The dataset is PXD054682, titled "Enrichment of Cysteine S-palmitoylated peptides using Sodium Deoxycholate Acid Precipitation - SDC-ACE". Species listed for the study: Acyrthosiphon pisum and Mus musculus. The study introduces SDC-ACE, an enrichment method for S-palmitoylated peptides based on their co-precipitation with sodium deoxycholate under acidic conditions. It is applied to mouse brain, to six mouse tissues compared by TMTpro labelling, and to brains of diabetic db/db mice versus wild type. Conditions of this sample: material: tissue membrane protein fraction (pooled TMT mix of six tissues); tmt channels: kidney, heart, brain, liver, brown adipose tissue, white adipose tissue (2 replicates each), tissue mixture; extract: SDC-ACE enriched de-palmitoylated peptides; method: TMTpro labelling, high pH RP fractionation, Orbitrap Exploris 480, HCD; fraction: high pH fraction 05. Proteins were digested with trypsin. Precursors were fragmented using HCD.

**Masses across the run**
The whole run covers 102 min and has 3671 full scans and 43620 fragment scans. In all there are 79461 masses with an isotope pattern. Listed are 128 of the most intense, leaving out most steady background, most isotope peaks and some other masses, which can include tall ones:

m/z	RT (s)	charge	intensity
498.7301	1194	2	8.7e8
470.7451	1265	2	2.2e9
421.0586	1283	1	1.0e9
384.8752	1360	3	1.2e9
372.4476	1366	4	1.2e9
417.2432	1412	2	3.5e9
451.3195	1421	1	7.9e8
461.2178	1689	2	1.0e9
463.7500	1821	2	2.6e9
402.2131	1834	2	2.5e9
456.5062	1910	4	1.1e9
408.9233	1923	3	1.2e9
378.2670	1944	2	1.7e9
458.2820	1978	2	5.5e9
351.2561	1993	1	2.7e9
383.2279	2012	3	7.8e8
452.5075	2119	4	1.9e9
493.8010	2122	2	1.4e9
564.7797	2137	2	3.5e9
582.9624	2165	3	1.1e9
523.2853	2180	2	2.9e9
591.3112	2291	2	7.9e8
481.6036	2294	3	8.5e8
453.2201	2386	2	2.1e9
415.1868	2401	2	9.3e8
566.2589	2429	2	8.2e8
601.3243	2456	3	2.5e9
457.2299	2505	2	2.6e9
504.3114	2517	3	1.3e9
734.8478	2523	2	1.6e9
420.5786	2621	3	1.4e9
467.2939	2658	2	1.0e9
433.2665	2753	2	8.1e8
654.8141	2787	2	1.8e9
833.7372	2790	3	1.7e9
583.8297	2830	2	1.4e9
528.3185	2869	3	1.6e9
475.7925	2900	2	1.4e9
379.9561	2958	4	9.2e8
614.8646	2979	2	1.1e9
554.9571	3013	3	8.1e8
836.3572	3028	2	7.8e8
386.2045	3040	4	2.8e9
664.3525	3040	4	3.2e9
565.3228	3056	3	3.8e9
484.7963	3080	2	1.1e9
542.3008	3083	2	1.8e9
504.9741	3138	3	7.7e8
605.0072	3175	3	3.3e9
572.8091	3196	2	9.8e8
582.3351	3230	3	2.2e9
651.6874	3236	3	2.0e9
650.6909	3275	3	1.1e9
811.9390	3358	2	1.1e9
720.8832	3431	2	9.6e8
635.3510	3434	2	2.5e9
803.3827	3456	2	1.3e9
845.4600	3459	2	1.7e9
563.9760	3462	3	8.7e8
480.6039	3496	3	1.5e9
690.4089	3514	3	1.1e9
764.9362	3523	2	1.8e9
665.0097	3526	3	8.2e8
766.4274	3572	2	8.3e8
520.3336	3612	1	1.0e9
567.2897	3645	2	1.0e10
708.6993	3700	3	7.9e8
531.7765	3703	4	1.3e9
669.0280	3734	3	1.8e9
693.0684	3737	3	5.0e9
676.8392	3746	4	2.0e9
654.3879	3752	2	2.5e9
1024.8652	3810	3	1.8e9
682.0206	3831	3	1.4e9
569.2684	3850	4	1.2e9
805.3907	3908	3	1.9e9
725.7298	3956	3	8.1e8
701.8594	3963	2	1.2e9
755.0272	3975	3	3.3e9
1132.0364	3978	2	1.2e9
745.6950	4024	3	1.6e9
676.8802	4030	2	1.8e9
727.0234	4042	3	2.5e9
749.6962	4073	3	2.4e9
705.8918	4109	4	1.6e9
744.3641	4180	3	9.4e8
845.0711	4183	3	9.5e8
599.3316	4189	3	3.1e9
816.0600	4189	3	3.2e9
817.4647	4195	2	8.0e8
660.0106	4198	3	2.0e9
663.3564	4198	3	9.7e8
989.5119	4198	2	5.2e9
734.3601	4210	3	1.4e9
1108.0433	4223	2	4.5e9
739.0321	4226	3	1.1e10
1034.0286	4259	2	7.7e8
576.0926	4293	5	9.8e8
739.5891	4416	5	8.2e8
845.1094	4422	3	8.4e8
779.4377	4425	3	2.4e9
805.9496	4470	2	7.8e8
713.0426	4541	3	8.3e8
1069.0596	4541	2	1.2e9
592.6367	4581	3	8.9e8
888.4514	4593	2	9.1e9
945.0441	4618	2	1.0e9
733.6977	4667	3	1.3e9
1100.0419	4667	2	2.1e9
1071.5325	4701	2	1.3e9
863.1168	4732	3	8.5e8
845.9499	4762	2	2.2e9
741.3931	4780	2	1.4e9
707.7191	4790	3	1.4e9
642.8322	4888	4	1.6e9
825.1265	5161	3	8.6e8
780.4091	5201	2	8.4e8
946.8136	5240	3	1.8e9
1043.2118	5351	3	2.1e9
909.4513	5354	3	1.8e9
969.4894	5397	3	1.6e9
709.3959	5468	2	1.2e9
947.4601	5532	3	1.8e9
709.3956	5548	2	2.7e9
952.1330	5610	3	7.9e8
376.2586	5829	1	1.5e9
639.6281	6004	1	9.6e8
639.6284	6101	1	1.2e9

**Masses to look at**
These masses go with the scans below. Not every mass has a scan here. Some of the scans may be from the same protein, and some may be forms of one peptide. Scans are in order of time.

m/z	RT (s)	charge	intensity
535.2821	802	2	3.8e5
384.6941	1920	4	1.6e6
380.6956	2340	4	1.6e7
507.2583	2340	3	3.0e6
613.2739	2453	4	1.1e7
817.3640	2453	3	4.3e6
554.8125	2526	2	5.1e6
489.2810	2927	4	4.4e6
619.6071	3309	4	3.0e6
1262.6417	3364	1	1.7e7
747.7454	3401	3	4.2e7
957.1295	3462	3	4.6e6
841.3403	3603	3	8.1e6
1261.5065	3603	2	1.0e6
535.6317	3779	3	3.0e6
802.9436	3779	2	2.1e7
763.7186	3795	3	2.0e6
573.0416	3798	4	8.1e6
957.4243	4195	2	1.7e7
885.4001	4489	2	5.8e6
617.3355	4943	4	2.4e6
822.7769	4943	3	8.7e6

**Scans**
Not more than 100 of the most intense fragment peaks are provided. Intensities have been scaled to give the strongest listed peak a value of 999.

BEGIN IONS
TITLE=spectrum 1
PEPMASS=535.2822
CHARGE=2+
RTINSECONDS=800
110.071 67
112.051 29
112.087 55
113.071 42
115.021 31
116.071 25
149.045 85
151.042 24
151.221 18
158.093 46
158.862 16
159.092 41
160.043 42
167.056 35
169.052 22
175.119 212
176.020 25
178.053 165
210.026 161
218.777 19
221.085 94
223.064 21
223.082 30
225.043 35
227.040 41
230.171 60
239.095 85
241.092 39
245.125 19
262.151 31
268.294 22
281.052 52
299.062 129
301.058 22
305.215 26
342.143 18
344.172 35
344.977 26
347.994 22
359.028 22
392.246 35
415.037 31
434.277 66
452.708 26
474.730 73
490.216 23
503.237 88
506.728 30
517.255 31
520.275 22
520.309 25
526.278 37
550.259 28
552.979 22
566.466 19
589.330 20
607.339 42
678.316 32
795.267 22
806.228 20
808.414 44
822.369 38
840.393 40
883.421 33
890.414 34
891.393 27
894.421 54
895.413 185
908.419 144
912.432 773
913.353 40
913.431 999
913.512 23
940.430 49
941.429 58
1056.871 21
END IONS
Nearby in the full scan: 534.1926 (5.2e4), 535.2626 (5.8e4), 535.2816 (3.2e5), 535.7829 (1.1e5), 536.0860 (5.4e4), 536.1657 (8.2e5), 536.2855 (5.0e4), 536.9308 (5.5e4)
Match: [+304.2071]-SQSSNSR
Estimated confidence: 0.85
Also possible: none in contention
Matched peaks: R-17 immonium 112.09, y1-17 158.09, y1 175.12, y2-17 245.13, y2 262.15, tag ion 305.22, b1 392.25, b2 520.31, precursor-18^2+ 526.28, y5 550.26, b3-18 589.33, b3 607.34, y6 678.32, b5 808.41

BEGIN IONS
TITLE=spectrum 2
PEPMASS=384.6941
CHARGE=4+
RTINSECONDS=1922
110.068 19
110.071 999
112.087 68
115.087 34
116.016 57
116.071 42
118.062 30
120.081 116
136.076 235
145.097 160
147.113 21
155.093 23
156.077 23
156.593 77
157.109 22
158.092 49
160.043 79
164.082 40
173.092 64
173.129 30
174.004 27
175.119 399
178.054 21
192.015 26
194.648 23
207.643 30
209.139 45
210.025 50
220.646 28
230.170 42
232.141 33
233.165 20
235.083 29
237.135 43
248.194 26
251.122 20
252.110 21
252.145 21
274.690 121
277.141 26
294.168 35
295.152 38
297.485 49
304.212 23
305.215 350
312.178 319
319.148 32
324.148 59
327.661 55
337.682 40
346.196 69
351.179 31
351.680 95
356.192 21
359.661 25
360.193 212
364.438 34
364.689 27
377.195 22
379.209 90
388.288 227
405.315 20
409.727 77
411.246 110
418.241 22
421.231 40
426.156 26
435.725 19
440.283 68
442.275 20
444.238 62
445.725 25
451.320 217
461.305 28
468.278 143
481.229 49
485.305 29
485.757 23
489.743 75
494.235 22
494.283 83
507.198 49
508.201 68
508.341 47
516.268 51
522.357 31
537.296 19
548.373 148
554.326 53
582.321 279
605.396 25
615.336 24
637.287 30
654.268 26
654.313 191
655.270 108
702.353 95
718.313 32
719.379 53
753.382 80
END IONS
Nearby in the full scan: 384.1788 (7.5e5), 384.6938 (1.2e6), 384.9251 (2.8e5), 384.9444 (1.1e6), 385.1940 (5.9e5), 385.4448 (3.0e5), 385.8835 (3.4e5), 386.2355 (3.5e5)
Match: [+304.2071]-YNHVC[+57.0215]M[+15.9949]VHR
Estimated confidence: 0.99
Also possible: none in contention
Matched peaks: H immonium 110.07, R-17 immonium 112.09, Y immonium 136.08, y2^2+ 156.59, y1-18 157.11, y1-17 158.09, y1 175.12, internal-HV-28 209.14, internal-HV 237.14, internal-NH 252.11, y2-18 294.17, y2-17 295.15, tag ion 305.22, y2 312.18, y5-64^2+ 327.66, internal-NHV 351.18, b3-17^2+ 351.68, y5^2+ 359.66, b3^2+ 360.19, b4^2+ 409.73, y3 411.25, a1 440.28, b1 468.28, b5-17^2+ 481.23, b5^2+ 489.74, y4-64 494.28, a2 554.33, b2 582.32, y5-64 654.31, b3-17 702.35, y5 718.31, b3 719.38, y6-64 753.38

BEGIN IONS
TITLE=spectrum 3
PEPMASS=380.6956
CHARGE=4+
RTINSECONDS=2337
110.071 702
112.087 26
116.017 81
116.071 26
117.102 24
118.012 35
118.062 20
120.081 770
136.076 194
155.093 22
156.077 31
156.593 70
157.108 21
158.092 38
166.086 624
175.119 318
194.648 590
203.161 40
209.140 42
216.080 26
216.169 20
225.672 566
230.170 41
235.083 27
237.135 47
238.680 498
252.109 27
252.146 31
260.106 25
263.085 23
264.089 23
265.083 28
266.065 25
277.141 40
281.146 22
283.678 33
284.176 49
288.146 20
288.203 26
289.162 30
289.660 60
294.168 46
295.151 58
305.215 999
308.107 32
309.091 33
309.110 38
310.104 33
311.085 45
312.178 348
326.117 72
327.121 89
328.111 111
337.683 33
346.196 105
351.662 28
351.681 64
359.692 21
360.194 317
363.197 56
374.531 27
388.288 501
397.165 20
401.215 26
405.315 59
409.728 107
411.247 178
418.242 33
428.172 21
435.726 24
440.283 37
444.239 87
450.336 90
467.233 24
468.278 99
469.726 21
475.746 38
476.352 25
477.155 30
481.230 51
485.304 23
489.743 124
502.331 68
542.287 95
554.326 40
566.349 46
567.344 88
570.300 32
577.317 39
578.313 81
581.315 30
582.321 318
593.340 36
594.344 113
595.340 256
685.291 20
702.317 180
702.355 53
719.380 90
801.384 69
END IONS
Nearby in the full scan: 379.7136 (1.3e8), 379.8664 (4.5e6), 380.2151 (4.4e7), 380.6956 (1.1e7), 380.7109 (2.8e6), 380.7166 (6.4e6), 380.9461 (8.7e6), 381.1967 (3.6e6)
Compared with scan 2, the neutral mass is about 15.99 Da lighter. Recurring here: that scan's b3, b3^2+, b4^2+, b5^2+, y1, y2, y2^2+ and y3. Shifted by that mass, divided by the ion's charge: scan 2's y5 to 702.32, y5^2+ to 351.66.
Match: [+304.2071]-YNHVC[+57.0215]MVHR
Estimated confidence: 0.99
Also possible: none in contention
Matched peaks: H immonium 110.07, R-17 immonium 112.09, Y immonium 136.08, y2^2+ 156.59, y1-18 157.11, y1-17 158.09, y1 175.12, y2-18 294.17, y2-17 295.15, tag ion 305.22, y2 312.18, y5^2+ 351.66, b3-17^2+ 351.68, b3^2+ 360.19, internal-HVC[+57.0215] 397.17, b4-17^2+ 401.22, b4^2+ 409.73, y3 411.25, a1 440.28, b1 468.28, y7^2+ 469.73, b5-17^2+ 481.23, b5^2+ 489.74, y4 542.29, a2 554.33, b2 582.32, y5-17 685.29, y5 702.32, b3-17 702.36, b3 719.38, y6 801.38

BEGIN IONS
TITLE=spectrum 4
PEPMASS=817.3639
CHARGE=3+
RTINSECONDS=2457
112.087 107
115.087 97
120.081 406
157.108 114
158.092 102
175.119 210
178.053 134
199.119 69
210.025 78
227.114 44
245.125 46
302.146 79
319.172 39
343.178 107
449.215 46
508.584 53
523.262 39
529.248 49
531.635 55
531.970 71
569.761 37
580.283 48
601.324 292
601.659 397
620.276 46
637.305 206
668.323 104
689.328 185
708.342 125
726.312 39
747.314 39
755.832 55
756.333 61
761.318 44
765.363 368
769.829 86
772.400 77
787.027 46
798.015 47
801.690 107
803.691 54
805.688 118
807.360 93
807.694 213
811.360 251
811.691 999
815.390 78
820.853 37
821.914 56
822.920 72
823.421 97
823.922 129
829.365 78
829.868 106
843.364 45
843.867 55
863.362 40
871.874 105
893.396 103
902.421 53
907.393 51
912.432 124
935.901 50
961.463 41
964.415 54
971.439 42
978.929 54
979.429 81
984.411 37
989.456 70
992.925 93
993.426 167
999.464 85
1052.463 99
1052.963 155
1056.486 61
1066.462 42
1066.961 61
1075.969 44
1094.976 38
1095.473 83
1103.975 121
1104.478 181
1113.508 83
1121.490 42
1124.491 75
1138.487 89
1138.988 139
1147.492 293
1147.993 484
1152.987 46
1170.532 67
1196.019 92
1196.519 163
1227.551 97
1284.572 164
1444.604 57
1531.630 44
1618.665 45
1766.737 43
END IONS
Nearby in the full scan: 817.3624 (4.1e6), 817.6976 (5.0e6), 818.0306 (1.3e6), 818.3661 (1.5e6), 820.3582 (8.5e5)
Match: RSGGGGGRFSSC[+57.0215]GGGGGSFGAGGGFGSR
Estimated confidence: 0.99
Also possible: none in contention
Matched peaks: R-17 immonium 112.09, F immonium 120.08, y1-18 157.11, y1-17 158.09, y1 175.12, b2-17 227.11, y2-17 245.13, y3-17 302.15, y3 319.17, b8^2+ 343.18, y4-17 449.22, y5 523.26, b7 529.25, y6 580.28, y7-17 620.28, y7 637.31, b8-17 668.32, y8 708.34, b17^2+ 726.31, b18-17^2+ 761.32, y9 765.36, b18^2+ 769.83, precursor-18^3+ 811.36, precursor-17^3+ 811.69, b9-17 815.39, b19^2+ 843.36, b19^2+ isotope 843.87, b20-17^2+ 863.36, b20^2+ 871.87, b10-17 902.42, b21^2+ 907.39, y10 912.43, b22^2+ 935.90, b23^2+ 964.42, b24-17^2+ 984.41, b11-17 989.46, b24^2+ 992.93, b24^2+ isotope 993.43, y11 999.46, y12 1056.49, b25^2+ 1066.46, y25-17^2+ 1066.96, b26^2+ 1094.98, b26^2+ isotope 1095.47, y26^2+ 1103.98, y26^2+ isotope 1104.48, y13 1113.51, b27^2+ 1138.49, y27-17^2+ 1138.99, y27^2+ 1147.49, y27^2+ isotope 1147.99, y14 1170.53, y15 1227.55, y16 1284.57, y17 1444.60, y18 1531.63, y19 1618.67

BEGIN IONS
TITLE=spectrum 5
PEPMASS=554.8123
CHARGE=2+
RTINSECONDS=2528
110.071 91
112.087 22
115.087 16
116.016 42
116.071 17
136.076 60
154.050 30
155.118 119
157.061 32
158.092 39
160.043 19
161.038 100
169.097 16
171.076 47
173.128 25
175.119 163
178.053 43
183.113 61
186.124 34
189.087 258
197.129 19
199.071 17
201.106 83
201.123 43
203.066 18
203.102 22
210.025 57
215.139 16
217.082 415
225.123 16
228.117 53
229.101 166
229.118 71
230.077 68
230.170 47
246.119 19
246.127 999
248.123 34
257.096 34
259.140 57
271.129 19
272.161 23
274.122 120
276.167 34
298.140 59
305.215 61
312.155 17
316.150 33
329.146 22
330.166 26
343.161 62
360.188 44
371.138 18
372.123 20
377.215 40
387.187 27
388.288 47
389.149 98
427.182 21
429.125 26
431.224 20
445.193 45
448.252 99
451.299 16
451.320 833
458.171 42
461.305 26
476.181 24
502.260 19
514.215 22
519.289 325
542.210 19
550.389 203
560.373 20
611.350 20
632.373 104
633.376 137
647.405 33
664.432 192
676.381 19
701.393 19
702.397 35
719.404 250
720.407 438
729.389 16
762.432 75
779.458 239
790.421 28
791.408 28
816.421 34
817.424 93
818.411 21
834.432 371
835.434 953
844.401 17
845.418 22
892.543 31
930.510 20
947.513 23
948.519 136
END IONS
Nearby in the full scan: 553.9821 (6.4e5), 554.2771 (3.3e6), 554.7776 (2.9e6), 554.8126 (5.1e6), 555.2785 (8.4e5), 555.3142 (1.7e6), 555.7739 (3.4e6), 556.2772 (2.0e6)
Match: SEIDNVK[+304.2071]
Estimated confidence: 0.98
Also possible: none in contention
Matched peaks: a2 189.09, b2-18 199.07, b2 217.08, tag ion 305.22, b3-18 312.16, internal-DNV 329.15, b3 330.17, internal-IDN 343.16, b4-18 427.18, b4 445.19, y1 451.32, b5-17 542.21, y2 550.39, y3-17 647.41, y3 664.43, y4-17 762.43, y4 779.46, y5 892.54

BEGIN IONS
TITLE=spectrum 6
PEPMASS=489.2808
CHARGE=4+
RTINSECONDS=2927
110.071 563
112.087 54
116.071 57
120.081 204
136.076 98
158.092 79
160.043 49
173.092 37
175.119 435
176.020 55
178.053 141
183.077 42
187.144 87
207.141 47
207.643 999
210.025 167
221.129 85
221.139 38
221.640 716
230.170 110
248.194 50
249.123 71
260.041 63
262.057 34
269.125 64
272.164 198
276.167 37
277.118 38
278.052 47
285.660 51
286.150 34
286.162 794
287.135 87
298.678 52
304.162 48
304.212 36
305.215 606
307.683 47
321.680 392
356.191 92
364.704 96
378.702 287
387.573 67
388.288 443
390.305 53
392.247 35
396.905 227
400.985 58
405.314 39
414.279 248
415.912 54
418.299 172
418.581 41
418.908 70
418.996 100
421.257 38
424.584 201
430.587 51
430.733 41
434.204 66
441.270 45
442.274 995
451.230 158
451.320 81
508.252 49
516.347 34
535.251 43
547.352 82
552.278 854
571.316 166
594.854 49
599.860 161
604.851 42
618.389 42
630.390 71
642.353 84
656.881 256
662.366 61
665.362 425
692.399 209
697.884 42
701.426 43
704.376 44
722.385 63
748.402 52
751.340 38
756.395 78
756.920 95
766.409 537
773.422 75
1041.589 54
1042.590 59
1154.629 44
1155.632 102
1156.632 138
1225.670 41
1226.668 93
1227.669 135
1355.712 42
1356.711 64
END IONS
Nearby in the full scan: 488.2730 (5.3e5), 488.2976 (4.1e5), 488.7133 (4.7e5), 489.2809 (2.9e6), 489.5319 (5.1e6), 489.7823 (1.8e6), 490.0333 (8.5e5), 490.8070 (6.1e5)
Match: [+304.2071]-HEANK[+304.2071]TITFER
Estimated confidence: 0.99
Also possible: none in contention
Matched peaks: H immonium 110.07, R-17 immonium 112.09, F immonium 120.08, y1-17 158.09, y1 175.12, internal-TF-28 221.13, b1^2+ 221.64, internal-TF 249.12, internal-FE 277.12, y2-18 286.15, b2^2+ 286.16, y2-17 287.14, y2 304.16, tag ion 305.22, b3^2+ 321.68, b4^2+ 378.70, b5^3+ 396.91, a1 414.28, b6^3+ 430.59, y3-17 434.20, b1 442.27, y3 451.23, y4-17 535.25, internal-NK[+304.2071] 547.35, y4 552.28, b2 571.32, b5^2+ 594.85, y7^2+ 599.86, internal-ANK[+304.2071] 618.39, b3 642.35, y8^2+ 656.88, y5 665.36, y9^2+ 692.40, y6-18 748.40, b4 756.40, y10^2+ 756.92, y6 766.41

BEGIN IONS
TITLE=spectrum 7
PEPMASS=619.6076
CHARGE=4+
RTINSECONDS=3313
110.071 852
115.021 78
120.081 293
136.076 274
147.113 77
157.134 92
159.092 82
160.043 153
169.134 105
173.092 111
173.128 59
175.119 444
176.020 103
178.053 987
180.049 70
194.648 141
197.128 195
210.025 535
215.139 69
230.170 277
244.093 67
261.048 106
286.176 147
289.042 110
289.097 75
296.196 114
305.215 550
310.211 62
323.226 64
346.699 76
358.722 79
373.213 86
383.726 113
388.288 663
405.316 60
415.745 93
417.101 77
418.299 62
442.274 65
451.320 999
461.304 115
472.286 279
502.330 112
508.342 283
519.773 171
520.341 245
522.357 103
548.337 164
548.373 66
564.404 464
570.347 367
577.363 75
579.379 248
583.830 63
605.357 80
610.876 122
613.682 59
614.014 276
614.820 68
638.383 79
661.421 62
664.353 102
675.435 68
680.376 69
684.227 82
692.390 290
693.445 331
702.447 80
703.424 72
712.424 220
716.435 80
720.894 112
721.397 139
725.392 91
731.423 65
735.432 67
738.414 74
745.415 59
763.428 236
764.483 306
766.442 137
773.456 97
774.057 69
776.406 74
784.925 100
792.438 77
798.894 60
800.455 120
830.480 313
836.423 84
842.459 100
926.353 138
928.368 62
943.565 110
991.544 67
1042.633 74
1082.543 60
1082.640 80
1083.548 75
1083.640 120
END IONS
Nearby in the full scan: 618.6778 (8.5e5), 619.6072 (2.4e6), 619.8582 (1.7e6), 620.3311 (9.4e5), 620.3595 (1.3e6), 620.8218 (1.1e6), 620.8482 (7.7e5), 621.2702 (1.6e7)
Match: SK[+304.2071]GDALDK[+304.2071]C[+57.0215]QAELK[+304.2071]
Estimated confidence: 0.99
Also possible: none in contention
Matched peaks: internal-GDA 244.09, tag ion 305.22, b4^2+ 346.70, b5-18^2+ 373.21, y1 451.32, b2-18 502.33, b2 520.34, y2 564.40, b3 577.36, internal-K[+304.2071]GD 605.36, internal-LDK[+304.2071] 661.42, y3-18 675.44, b4 692.39, y3 693.45, b8-18^2+ 703.42, b8^2+ 712.42, internal-K[+304.2071]C[+57.0215]Q 721.40, a5 735.43, b5-18 745.42, b5 763.43, y4 764.48, b9^2+ 792.44, y8^2+ 800.46, internal-DK[+304.2071]C[+57.0215]Q 836.42, b7 991.54

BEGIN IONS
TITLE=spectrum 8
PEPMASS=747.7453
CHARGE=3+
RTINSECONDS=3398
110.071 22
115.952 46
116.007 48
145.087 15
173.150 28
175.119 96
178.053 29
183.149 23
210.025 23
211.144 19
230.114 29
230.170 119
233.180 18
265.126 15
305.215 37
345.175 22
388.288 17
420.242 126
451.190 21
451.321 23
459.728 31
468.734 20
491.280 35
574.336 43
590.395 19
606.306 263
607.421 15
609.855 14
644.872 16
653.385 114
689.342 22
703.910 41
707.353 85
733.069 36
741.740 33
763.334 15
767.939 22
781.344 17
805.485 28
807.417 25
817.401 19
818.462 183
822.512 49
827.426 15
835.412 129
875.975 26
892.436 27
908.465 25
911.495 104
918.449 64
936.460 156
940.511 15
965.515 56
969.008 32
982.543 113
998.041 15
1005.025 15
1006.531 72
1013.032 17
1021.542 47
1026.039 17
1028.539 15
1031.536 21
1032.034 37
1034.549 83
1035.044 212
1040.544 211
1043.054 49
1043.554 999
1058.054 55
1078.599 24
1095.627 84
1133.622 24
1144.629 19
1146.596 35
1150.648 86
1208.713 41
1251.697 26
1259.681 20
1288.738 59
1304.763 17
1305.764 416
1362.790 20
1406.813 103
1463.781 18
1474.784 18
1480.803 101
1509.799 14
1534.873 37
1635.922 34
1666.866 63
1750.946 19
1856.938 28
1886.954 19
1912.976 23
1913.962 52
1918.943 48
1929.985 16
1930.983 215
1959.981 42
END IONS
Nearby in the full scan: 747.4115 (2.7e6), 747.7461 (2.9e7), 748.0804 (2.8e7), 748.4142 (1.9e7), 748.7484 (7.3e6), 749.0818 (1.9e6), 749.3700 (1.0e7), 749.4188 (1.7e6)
Match: [+304.2071]-DADTQTPLLC[+57.0215]SQK[+304.2071]R
Estimated confidence: 0.99
Also possible: none in contention
Matched peaks: y1 175.12, internal-PL-28 183.15, internal-PL 211.14, internal-TQ 230.11, tag ion 305.22, b1 420.24, b2 491.28, y2-17 590.40, b3 606.31, y2 607.42, y8-17^2+ 644.87, y8^2+ 653.39, b4-18 689.34, y9^2+ 703.91, b4 707.35, precursor-18^3+ 741.74, y10^2+ 767.94, y4-17 805.49, a5 807.42, b5-18 817.40, y11^2+ 818.46, y4 822.51, b5 835.41, y12^2+ 875.98, a6 908.47, y13^2+ 911.50, b6-18 918.45, b6 936.46, y5-17 965.52, y5 982.54, y6-17 1078.60, y6 1095.63, b8 1146.60, y7 1208.71, b9 1259.68, y8-17 1288.74, y8 1305.76, y9 1406.81, y10 1534.87, y11 1635.92, y12 1750.95

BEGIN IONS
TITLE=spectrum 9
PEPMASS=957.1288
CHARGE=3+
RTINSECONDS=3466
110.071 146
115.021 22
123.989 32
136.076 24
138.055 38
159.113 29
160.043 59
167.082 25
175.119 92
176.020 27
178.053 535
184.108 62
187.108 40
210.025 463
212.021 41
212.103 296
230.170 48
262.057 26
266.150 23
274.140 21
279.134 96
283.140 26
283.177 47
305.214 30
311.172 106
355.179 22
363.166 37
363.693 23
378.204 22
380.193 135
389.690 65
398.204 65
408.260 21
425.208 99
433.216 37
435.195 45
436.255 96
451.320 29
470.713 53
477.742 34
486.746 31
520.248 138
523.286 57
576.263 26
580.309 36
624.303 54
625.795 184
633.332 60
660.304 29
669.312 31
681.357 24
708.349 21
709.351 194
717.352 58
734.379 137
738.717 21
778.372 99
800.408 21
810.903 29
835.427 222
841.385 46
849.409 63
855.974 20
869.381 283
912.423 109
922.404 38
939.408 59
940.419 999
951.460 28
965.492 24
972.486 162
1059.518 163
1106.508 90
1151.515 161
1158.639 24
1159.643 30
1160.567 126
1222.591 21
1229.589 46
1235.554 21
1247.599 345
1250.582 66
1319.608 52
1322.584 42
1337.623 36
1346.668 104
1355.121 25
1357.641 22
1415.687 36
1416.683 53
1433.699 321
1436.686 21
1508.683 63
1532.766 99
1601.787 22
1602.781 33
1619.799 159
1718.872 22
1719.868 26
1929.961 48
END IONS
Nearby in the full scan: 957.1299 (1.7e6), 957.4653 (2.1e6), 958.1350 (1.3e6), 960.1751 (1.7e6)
Match: [+304.2071]-MSGEC[+57.0215]APNVSVSVSTSHTTISGGGSR
Estimated confidence: 0.99
Also possible: none in contention
Matched peaks: H immonium 110.07, internal-VS-28 159.11, y1 175.12, internal-PN-28 184.11, internal-VS 187.11, internal-PN 212.10, internal-SVS 274.14, internal-APN 283.14, tag ion 305.21, internal-PNV 311.17, internal-PNVS 398.20, a1 408.26, y5 433.22, b1 436.26, y10-18^2+ 477.74, y10^2+ 486.75, y6 520.25, b2 523.29, b3 580.31, y13^2+ 624.30, y7 633.33, a4 681.36, y15-18^2+ 708.35, b4 709.35, y15^2+ 717.35, y8 734.38, y9 835.43, a5 841.39, b5 869.38, a6 912.42, b6-18 922.40, b6 940.42, precursor-17^3+ 951.46, y20^2+ 965.49, y10 972.49, y11 1059.52, b8 1151.52, y12 1160.57, a9 1222.59, y13-18 1229.59, y13 1247.60, b9 1250.58, b10-18 1319.61, b10 1337.62, y14 1346.67, y15-18 1415.69, y15-17 1416.68, y15 1433.70, b11 1436.69, y16 1532.77, y17-18 1601.79, y17-17 1602.78, y17 1619.80, y18 1718.87, y18 isotope 1719.87, y20 1929.96

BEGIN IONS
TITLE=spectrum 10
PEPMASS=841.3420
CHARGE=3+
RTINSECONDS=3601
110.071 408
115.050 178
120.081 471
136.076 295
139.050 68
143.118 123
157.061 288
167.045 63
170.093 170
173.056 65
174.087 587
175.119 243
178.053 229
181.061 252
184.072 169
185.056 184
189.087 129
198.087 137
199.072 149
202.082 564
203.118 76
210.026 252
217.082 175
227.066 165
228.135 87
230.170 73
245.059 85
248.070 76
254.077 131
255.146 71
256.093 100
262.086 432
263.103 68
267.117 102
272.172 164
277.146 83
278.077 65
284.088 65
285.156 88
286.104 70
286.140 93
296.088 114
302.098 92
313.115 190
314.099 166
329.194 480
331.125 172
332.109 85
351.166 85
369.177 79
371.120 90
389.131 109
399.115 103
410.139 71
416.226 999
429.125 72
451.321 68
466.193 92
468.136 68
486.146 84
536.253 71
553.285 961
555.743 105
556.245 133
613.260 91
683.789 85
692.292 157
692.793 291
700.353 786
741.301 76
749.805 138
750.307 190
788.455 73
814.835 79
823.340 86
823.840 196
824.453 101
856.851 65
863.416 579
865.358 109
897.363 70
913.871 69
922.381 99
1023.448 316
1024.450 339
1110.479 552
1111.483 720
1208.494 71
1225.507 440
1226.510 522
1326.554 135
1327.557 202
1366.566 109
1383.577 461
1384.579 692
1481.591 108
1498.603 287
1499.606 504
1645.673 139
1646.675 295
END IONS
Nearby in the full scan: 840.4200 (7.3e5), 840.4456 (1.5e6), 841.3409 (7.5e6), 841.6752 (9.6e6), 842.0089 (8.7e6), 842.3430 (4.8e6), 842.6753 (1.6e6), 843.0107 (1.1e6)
Match: NSEDGLNM[+15.9949]FDGTDSC[+57.0215]YFHSGPR
Estimated confidence: 0.99
Also possible: none in contention
Matched peaks: H immonium 110.07, F immonium 120.08, Y immonium 136.08, internal-DG 173.06, a2 174.09, y1 175.12, b2-18 184.07, b2-17 185.06, internal-SE-28 189.09, internal-SE-18 199.07, b2 202.08, internal-SE 217.08, internal-LN 228.14, internal-SC[+57.0215] 248.07, y2-17 255.15, internal-NM[+15.9949] 262.09, internal-FD 263.10, y2 272.17, y5^2+ 277.15, internal-EDG-18 284.09, internal-GLN 285.16, internal-DGL 286.14, internal-EDG 302.10, b3-18 313.12, b3-17 314.10, y3 329.19, b3 331.13, internal-SED 332.11, internal-SEDG 389.13, internal-M[+15.9949]FD 410.14, y4 416.23, b4-17 429.13, b5-17 486.15, y5-17 536.25, y5 553.29, y9^2+ 555.74, y9^2+ isotope 556.25, y10^2+ 613.26, y12^2+ 692.29, y6 700.35, y13^2+ 749.81, y13^2+ isotope 750.31, y14^2+ 823.34, y7 863.42, y8 1023.45, y8 isotope 1024.45, y9 1110.48, y9 isotope 1111.48, y10 1225.51, y10 isotope 1226.51, y11 1326.55, y11 isotope 1327.56, y12 1383.58, y12 isotope 1384.58, y13 1498.60, y13 isotope 1499.61, y14 1645.67

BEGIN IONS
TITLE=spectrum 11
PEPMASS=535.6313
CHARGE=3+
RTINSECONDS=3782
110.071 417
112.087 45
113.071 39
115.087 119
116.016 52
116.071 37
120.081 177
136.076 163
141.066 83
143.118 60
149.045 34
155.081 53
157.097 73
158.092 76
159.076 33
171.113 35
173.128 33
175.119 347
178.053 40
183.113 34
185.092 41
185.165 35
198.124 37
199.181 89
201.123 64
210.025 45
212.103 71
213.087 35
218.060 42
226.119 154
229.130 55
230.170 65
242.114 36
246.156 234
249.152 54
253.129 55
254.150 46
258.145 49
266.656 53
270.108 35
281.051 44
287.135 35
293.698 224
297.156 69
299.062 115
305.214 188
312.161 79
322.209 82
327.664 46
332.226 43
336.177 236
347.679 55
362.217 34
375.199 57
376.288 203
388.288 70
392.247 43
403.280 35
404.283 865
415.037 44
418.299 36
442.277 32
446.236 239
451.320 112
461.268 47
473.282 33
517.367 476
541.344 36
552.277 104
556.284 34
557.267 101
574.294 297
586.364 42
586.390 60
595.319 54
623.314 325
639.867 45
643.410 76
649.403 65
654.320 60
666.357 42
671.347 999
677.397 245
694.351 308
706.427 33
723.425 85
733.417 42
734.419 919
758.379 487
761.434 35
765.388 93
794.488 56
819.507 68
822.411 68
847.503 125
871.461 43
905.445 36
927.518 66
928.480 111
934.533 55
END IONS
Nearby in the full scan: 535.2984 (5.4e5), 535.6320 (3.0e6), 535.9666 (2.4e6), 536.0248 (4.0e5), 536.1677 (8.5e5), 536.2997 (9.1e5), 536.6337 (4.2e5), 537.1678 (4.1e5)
Match: [+304.2071]-VIC[+57.0215]GLSPQAEAR
Estimated confidence: 0.99
Also possible: none in contention
Matched peaks: R-17 immonium 112.09, internal-GL-28 143.12, internal-SP-28 157.10, y1-17 158.09, internal-GL 171.11, internal-LS-28 173.13, y1 175.12, internal-LS-18 183.11, internal-SP 185.09, internal-PQ-28 198.12, internal-LS 201.12, internal-C[+57.0215]G 218.06, internal-PQ 226.12, y2-17 229.13, y2 246.16, internal-GLS 258.15, internal-PQA 297.16, tag ion 305.21, y6-17^2+ 327.66, y6^2+ 336.18, y3 375.20, a1 376.29, b1 404.28, y4 446.24, b2 517.37, y5-18 556.28, y5-17 557.27, y5 574.29, a3 649.40, y6-17 654.32, y6 671.35, b3 677.40, a4 706.43, b4 734.42, y7 758.38, a5 819.51, b5 847.50, y8 871.46, y9 928.48, b6 934.53

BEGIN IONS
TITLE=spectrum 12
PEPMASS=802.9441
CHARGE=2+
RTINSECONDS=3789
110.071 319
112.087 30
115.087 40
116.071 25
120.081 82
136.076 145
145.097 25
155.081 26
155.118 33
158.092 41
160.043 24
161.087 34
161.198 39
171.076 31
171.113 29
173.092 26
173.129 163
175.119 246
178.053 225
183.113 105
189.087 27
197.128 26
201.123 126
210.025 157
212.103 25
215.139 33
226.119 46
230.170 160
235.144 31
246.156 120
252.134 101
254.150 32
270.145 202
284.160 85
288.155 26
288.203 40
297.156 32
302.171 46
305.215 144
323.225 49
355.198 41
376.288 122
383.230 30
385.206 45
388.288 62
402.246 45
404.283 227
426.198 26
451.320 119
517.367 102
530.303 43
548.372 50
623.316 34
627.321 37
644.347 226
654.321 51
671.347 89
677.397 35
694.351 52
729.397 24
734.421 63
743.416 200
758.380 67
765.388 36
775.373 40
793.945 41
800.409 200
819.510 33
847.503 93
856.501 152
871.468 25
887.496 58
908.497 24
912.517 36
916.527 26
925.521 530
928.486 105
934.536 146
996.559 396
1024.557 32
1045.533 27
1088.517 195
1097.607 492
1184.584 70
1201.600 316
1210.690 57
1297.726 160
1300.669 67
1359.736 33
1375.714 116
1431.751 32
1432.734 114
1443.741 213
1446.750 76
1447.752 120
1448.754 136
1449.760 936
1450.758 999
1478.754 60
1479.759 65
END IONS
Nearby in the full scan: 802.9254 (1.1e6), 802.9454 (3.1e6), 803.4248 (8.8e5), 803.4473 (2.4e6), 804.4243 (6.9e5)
The same neutral mass as scan 11, in a different charge state and at about the same time. Recurring here: scan 11's b5, b6, y1, y2, y6, y7, y8 and y9.
Match: [+304.2071]-VIC[+57.0215]GLSPQAEAR
Estimated confidence: 0.99
Also possible: none in contention
Matched peaks: R-17 immonium 112.09, y1-17 158.09, y1 175.12, y2 246.16, tag ion 305.22, a1 376.29, b1 404.28, b2 517.37, y6-17 654.32, y6 671.35, b3 677.40, b4 734.42, y7 758.38, a5 819.51, b5 847.50, y8 871.47, b6-18 916.53, y9 928.49, b6 934.54, y10 1088.52, y11-17 1184.58, y11 1201.60, b10 1359.74

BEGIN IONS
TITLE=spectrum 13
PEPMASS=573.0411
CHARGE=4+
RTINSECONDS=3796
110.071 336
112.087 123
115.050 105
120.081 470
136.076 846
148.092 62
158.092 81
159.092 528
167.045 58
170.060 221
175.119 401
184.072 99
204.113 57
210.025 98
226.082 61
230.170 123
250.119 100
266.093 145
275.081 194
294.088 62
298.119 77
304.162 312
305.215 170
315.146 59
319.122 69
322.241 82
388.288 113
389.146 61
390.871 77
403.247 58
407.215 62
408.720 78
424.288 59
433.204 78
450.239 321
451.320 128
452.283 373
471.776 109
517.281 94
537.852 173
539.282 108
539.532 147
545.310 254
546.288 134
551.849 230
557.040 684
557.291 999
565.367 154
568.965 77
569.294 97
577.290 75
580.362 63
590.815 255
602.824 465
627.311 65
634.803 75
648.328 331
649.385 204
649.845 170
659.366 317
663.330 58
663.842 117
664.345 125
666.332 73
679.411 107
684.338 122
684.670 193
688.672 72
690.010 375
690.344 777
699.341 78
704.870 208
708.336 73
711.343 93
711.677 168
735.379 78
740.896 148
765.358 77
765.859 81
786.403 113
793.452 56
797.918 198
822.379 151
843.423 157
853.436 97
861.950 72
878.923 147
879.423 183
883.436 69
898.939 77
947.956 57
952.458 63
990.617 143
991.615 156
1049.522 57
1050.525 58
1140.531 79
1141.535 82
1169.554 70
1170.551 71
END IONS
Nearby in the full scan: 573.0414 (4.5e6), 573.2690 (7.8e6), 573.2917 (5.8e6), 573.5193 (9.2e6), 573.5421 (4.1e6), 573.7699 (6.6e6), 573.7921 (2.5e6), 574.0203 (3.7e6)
Match: [+304.2071]-FLNNFDRDM[+15.9949]NRLEER
Estimated confidence: 0.90
Also possible: none in contention
Matched peaks: R-17 immonium 112.09, F immonium 120.08, y1-17 158.09, y1 175.12, y2 304.16, tag ion 305.22, y6^2+ 408.72, a1 424.29, y3 433.20, b1 452.28, y4 546.29, precursor-64^4+ 557.04, precursor-64^4+ isotope 557.29, b2 565.37, b8^2+ 663.84, b8^2+ isotope 664.35, b3 679.41, b4 793.45

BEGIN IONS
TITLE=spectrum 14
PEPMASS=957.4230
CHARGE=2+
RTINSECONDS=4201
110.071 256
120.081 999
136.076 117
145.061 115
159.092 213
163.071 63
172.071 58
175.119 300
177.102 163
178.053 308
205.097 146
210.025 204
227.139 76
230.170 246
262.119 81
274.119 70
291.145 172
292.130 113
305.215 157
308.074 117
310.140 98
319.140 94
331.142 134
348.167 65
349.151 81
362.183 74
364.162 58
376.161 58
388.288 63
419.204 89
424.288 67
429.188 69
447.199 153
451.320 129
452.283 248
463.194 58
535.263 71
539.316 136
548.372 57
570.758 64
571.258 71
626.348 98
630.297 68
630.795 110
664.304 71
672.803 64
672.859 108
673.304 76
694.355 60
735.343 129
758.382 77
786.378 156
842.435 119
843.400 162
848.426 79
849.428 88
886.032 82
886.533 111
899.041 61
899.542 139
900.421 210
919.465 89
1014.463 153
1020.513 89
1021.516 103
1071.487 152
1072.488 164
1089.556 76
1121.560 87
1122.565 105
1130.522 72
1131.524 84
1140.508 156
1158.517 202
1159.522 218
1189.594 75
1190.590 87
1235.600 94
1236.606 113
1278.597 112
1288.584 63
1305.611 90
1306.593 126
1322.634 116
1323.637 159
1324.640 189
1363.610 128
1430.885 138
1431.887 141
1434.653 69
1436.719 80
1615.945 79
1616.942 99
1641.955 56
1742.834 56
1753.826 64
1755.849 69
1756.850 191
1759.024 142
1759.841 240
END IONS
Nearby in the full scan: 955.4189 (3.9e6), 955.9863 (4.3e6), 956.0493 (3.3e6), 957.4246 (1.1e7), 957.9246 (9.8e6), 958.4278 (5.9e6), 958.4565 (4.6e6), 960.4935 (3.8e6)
Match: [+304.2071]-FSSC[+57.0215]GGGGGSFGAGGGFGS
Estimated confidence: 0.99
Also possible: none in contention
Matched peaks: F immonium 120.08, y2-18 145.06, y2 163.07, internal-GGG 172.07, internal-GGF 262.12, y3-18 292.13, tag ion 305.22, y3 310.14, internal-GGGF 319.14, y4-18 349.15, a1 424.29, b1 452.28, y6-18 463.19, b2 539.32, b3 626.35, a4 758.38, b4 786.38, b5 843.40, b6 900.42, b8 1014.46, b9 1071.49, b9 isotope 1072.49, a10 1130.52, a10 isotope 1131.52, b10-18 1140.51, b10 1158.52, b10 isotope 1159.52

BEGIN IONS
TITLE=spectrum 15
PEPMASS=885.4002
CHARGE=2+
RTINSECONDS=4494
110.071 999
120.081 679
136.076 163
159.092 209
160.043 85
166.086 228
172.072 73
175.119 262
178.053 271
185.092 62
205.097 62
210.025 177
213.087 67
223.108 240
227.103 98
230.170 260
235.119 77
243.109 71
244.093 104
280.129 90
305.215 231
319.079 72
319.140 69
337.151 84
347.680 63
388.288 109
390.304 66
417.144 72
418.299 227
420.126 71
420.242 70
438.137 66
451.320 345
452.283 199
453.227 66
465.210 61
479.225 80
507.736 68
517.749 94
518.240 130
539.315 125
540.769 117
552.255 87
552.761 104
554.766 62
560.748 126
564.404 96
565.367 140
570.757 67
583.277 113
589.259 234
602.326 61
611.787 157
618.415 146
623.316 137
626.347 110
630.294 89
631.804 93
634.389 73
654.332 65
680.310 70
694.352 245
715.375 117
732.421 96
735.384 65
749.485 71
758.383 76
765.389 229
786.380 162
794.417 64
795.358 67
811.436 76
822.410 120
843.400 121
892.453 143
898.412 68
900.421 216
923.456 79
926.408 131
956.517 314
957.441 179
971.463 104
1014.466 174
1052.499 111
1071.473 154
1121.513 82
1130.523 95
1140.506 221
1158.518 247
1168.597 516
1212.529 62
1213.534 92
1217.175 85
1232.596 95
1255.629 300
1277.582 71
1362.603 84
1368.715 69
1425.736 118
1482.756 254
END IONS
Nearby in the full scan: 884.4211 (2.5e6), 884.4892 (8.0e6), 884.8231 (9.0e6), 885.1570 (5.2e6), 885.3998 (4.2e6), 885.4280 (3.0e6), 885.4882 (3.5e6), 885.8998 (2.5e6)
Compared with scan 14, the neutral mass is about 144.05 Da lighter. Shared peaks include scan 14's b1, b2, b3, b4, b5, b6, b8 and b10.
Match: [+304.2071]-FSSC[+57.0215]GGGGGSFGAGGGF
Estimated confidence: 0.99
Also possible: none in contention
Matched peaks: F immonium 120.08, y1 166.09, internal-GGG 172.07, y2-18 205.10, y2 223.11, internal-GAGG 243.11, y3 280.13, tag ion 305.22, y4-18 319.14, y4 337.15, b1 452.28, y6 465.21, b2 539.32, b3 626.35, a4 758.38, b4 786.38, b5 843.40, b6 900.42, b7 957.44, b8 1014.47, a10 1130.52, b10-18 1140.51, b10 1158.52, b12 1362.60

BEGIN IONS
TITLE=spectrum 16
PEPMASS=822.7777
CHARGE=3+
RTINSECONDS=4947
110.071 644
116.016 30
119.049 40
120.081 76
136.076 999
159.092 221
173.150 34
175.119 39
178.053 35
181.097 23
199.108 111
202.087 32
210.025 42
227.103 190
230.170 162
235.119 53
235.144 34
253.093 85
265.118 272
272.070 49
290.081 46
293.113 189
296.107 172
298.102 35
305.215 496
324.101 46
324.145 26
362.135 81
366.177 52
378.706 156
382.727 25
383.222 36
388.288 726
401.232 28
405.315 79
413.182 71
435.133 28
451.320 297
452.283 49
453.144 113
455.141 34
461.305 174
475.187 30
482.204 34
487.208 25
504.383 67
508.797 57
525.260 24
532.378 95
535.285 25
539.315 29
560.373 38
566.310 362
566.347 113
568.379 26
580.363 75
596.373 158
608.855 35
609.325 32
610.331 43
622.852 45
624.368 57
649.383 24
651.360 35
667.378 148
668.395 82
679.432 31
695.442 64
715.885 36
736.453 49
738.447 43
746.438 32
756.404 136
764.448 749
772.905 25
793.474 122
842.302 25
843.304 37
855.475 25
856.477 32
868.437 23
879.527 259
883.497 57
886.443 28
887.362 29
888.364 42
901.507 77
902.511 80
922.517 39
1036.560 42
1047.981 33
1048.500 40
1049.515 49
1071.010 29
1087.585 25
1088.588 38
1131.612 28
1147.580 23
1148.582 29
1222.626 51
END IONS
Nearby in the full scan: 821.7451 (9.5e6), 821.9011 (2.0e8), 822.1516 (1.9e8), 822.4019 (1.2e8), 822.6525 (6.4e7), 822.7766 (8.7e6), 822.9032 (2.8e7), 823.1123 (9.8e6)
Match: [+304.2071]-FSQVLHDIGENEGGIDK[+304.2071]
Estimated confidence: 0.99
Also possible: none in contention
Matched peaks: H immonium 110.07, F immonium 120.08, tag ion 305.22, internal-LHD 366.18, y1 451.32, b1 452.28, b6^2+ 508.80, b2 539.32, b7^2+ 566.31, y2 566.35, b8^2+ 622.85, b9^2+ 651.36, b3 667.38, y3 679.43, b10^2+ 715.89, y4 736.45, b11^2+ 772.91, y5 793.47, b5 879.53, y6 922.52, y7 1036.56, b7 1131.61, y8-17 1148.58, y9 1222.63

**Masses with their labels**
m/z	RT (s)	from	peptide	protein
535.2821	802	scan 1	[+304.2071]-SQSSNSR	Vtn
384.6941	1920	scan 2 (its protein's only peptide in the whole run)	[+304.2071]-YNHVC[+57.0215]M[+15.9949]VHR	Tdo2 (rests on one peptide)
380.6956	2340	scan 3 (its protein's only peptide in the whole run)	[+304.2071]-YNHVC[+57.0215]MVHR	Tdo2 (rests on one peptide)
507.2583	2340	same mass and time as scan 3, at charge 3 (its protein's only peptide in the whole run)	[+304.2071]-YNHVC[+57.0215]MVHR	Tdo2 (rests on one peptide)
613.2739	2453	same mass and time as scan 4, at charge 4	RSGGGGGRFSSC[+57.0215]GGGGGSFGAGGGFGSR	KRT1 of Homo sapiens (or a close relative), a contaminant
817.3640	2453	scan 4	RSGGGGGRFSSC[+57.0215]GGGGGSFGAGGGFGSR	KRT1 of Homo sapiens (or a close relative), a contaminant
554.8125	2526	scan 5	SEIDNVK[+304.2071]	KRT1 of Homo sapiens (or a close relative), a contaminant
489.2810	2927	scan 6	[+304.2071]-HEANK[+304.2071]TITFER	Gbe1
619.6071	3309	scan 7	SK[+304.2071]GDALDK[+304.2071]C[+57.0215]QAELK[+304.2071]	Baiap2
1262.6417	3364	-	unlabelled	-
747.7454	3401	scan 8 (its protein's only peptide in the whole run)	[+304.2071]-DADTQTPLLC[+57.0215]SQK[+304.2071]R	Tmem116 (rests on one peptide)
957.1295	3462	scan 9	[+304.2071]-MSGEC[+57.0215]APNVSVSVSTSHTTISGGGSR	KRT1 of Homo sapiens (or a close relative), a contaminant
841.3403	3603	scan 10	NSEDGLNM[+15.9949]FDGTDSC[+57.0215]YFHSGPR	Gbe1
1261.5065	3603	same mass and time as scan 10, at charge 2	NSEDGLNM[+15.9949]FDGTDSC[+57.0215]YFHSGPR	Gbe1
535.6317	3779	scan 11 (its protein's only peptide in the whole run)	[+304.2071]-VIC[+57.0215]GLSPQAEAR	Sh3tc1 (rests on one peptide)
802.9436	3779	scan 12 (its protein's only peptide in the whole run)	[+304.2071]-VIC[+57.0215]GLSPQAEAR	Sh3tc1 (rests on one peptide)
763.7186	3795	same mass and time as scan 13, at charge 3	[+304.2071]-FLNNFDRDM[+15.9949]NRLEER	Gbe1
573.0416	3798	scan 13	[+304.2071]-FLNNFDRDM[+15.9949]NRLEER	Gbe1
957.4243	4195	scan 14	[+304.2071]-FSSC[+57.0215]GGGGGSFGAGGGFGS	KRT1 of Homo sapiens (or a close relative), a contaminant
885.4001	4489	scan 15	[+304.2071]-FSSC[+57.0215]GGGGGSFGAGGGF	KRT1 of Homo sapiens (or a close relative), a contaminant
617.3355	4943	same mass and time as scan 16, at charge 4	[+304.2071]-FSQVLHDIGENEGGIDK[+304.2071]	Gbe1
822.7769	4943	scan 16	[+304.2071]-FSQVLHDIGENEGGIDK[+304.2071]	Gbe1

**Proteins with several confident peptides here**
- Scans 4, 5, 9, 14 and 15: 5 peptides of Keratin, type II cytoskeletal 1 (KRT1, P04264, Homo sapiens), a common contaminant. These scans cover residues 38-65, 410-416 and 493-518 of its 644 residues.
- Scans 6, 10, 13 and 16: 4 peptides of 1,4-alpha-glucan-branching enzyme (Gbe1, Q9D6Y9). These scans cover residues 52-68, 295-316, 579-593 and 608-618 of its 702 residues.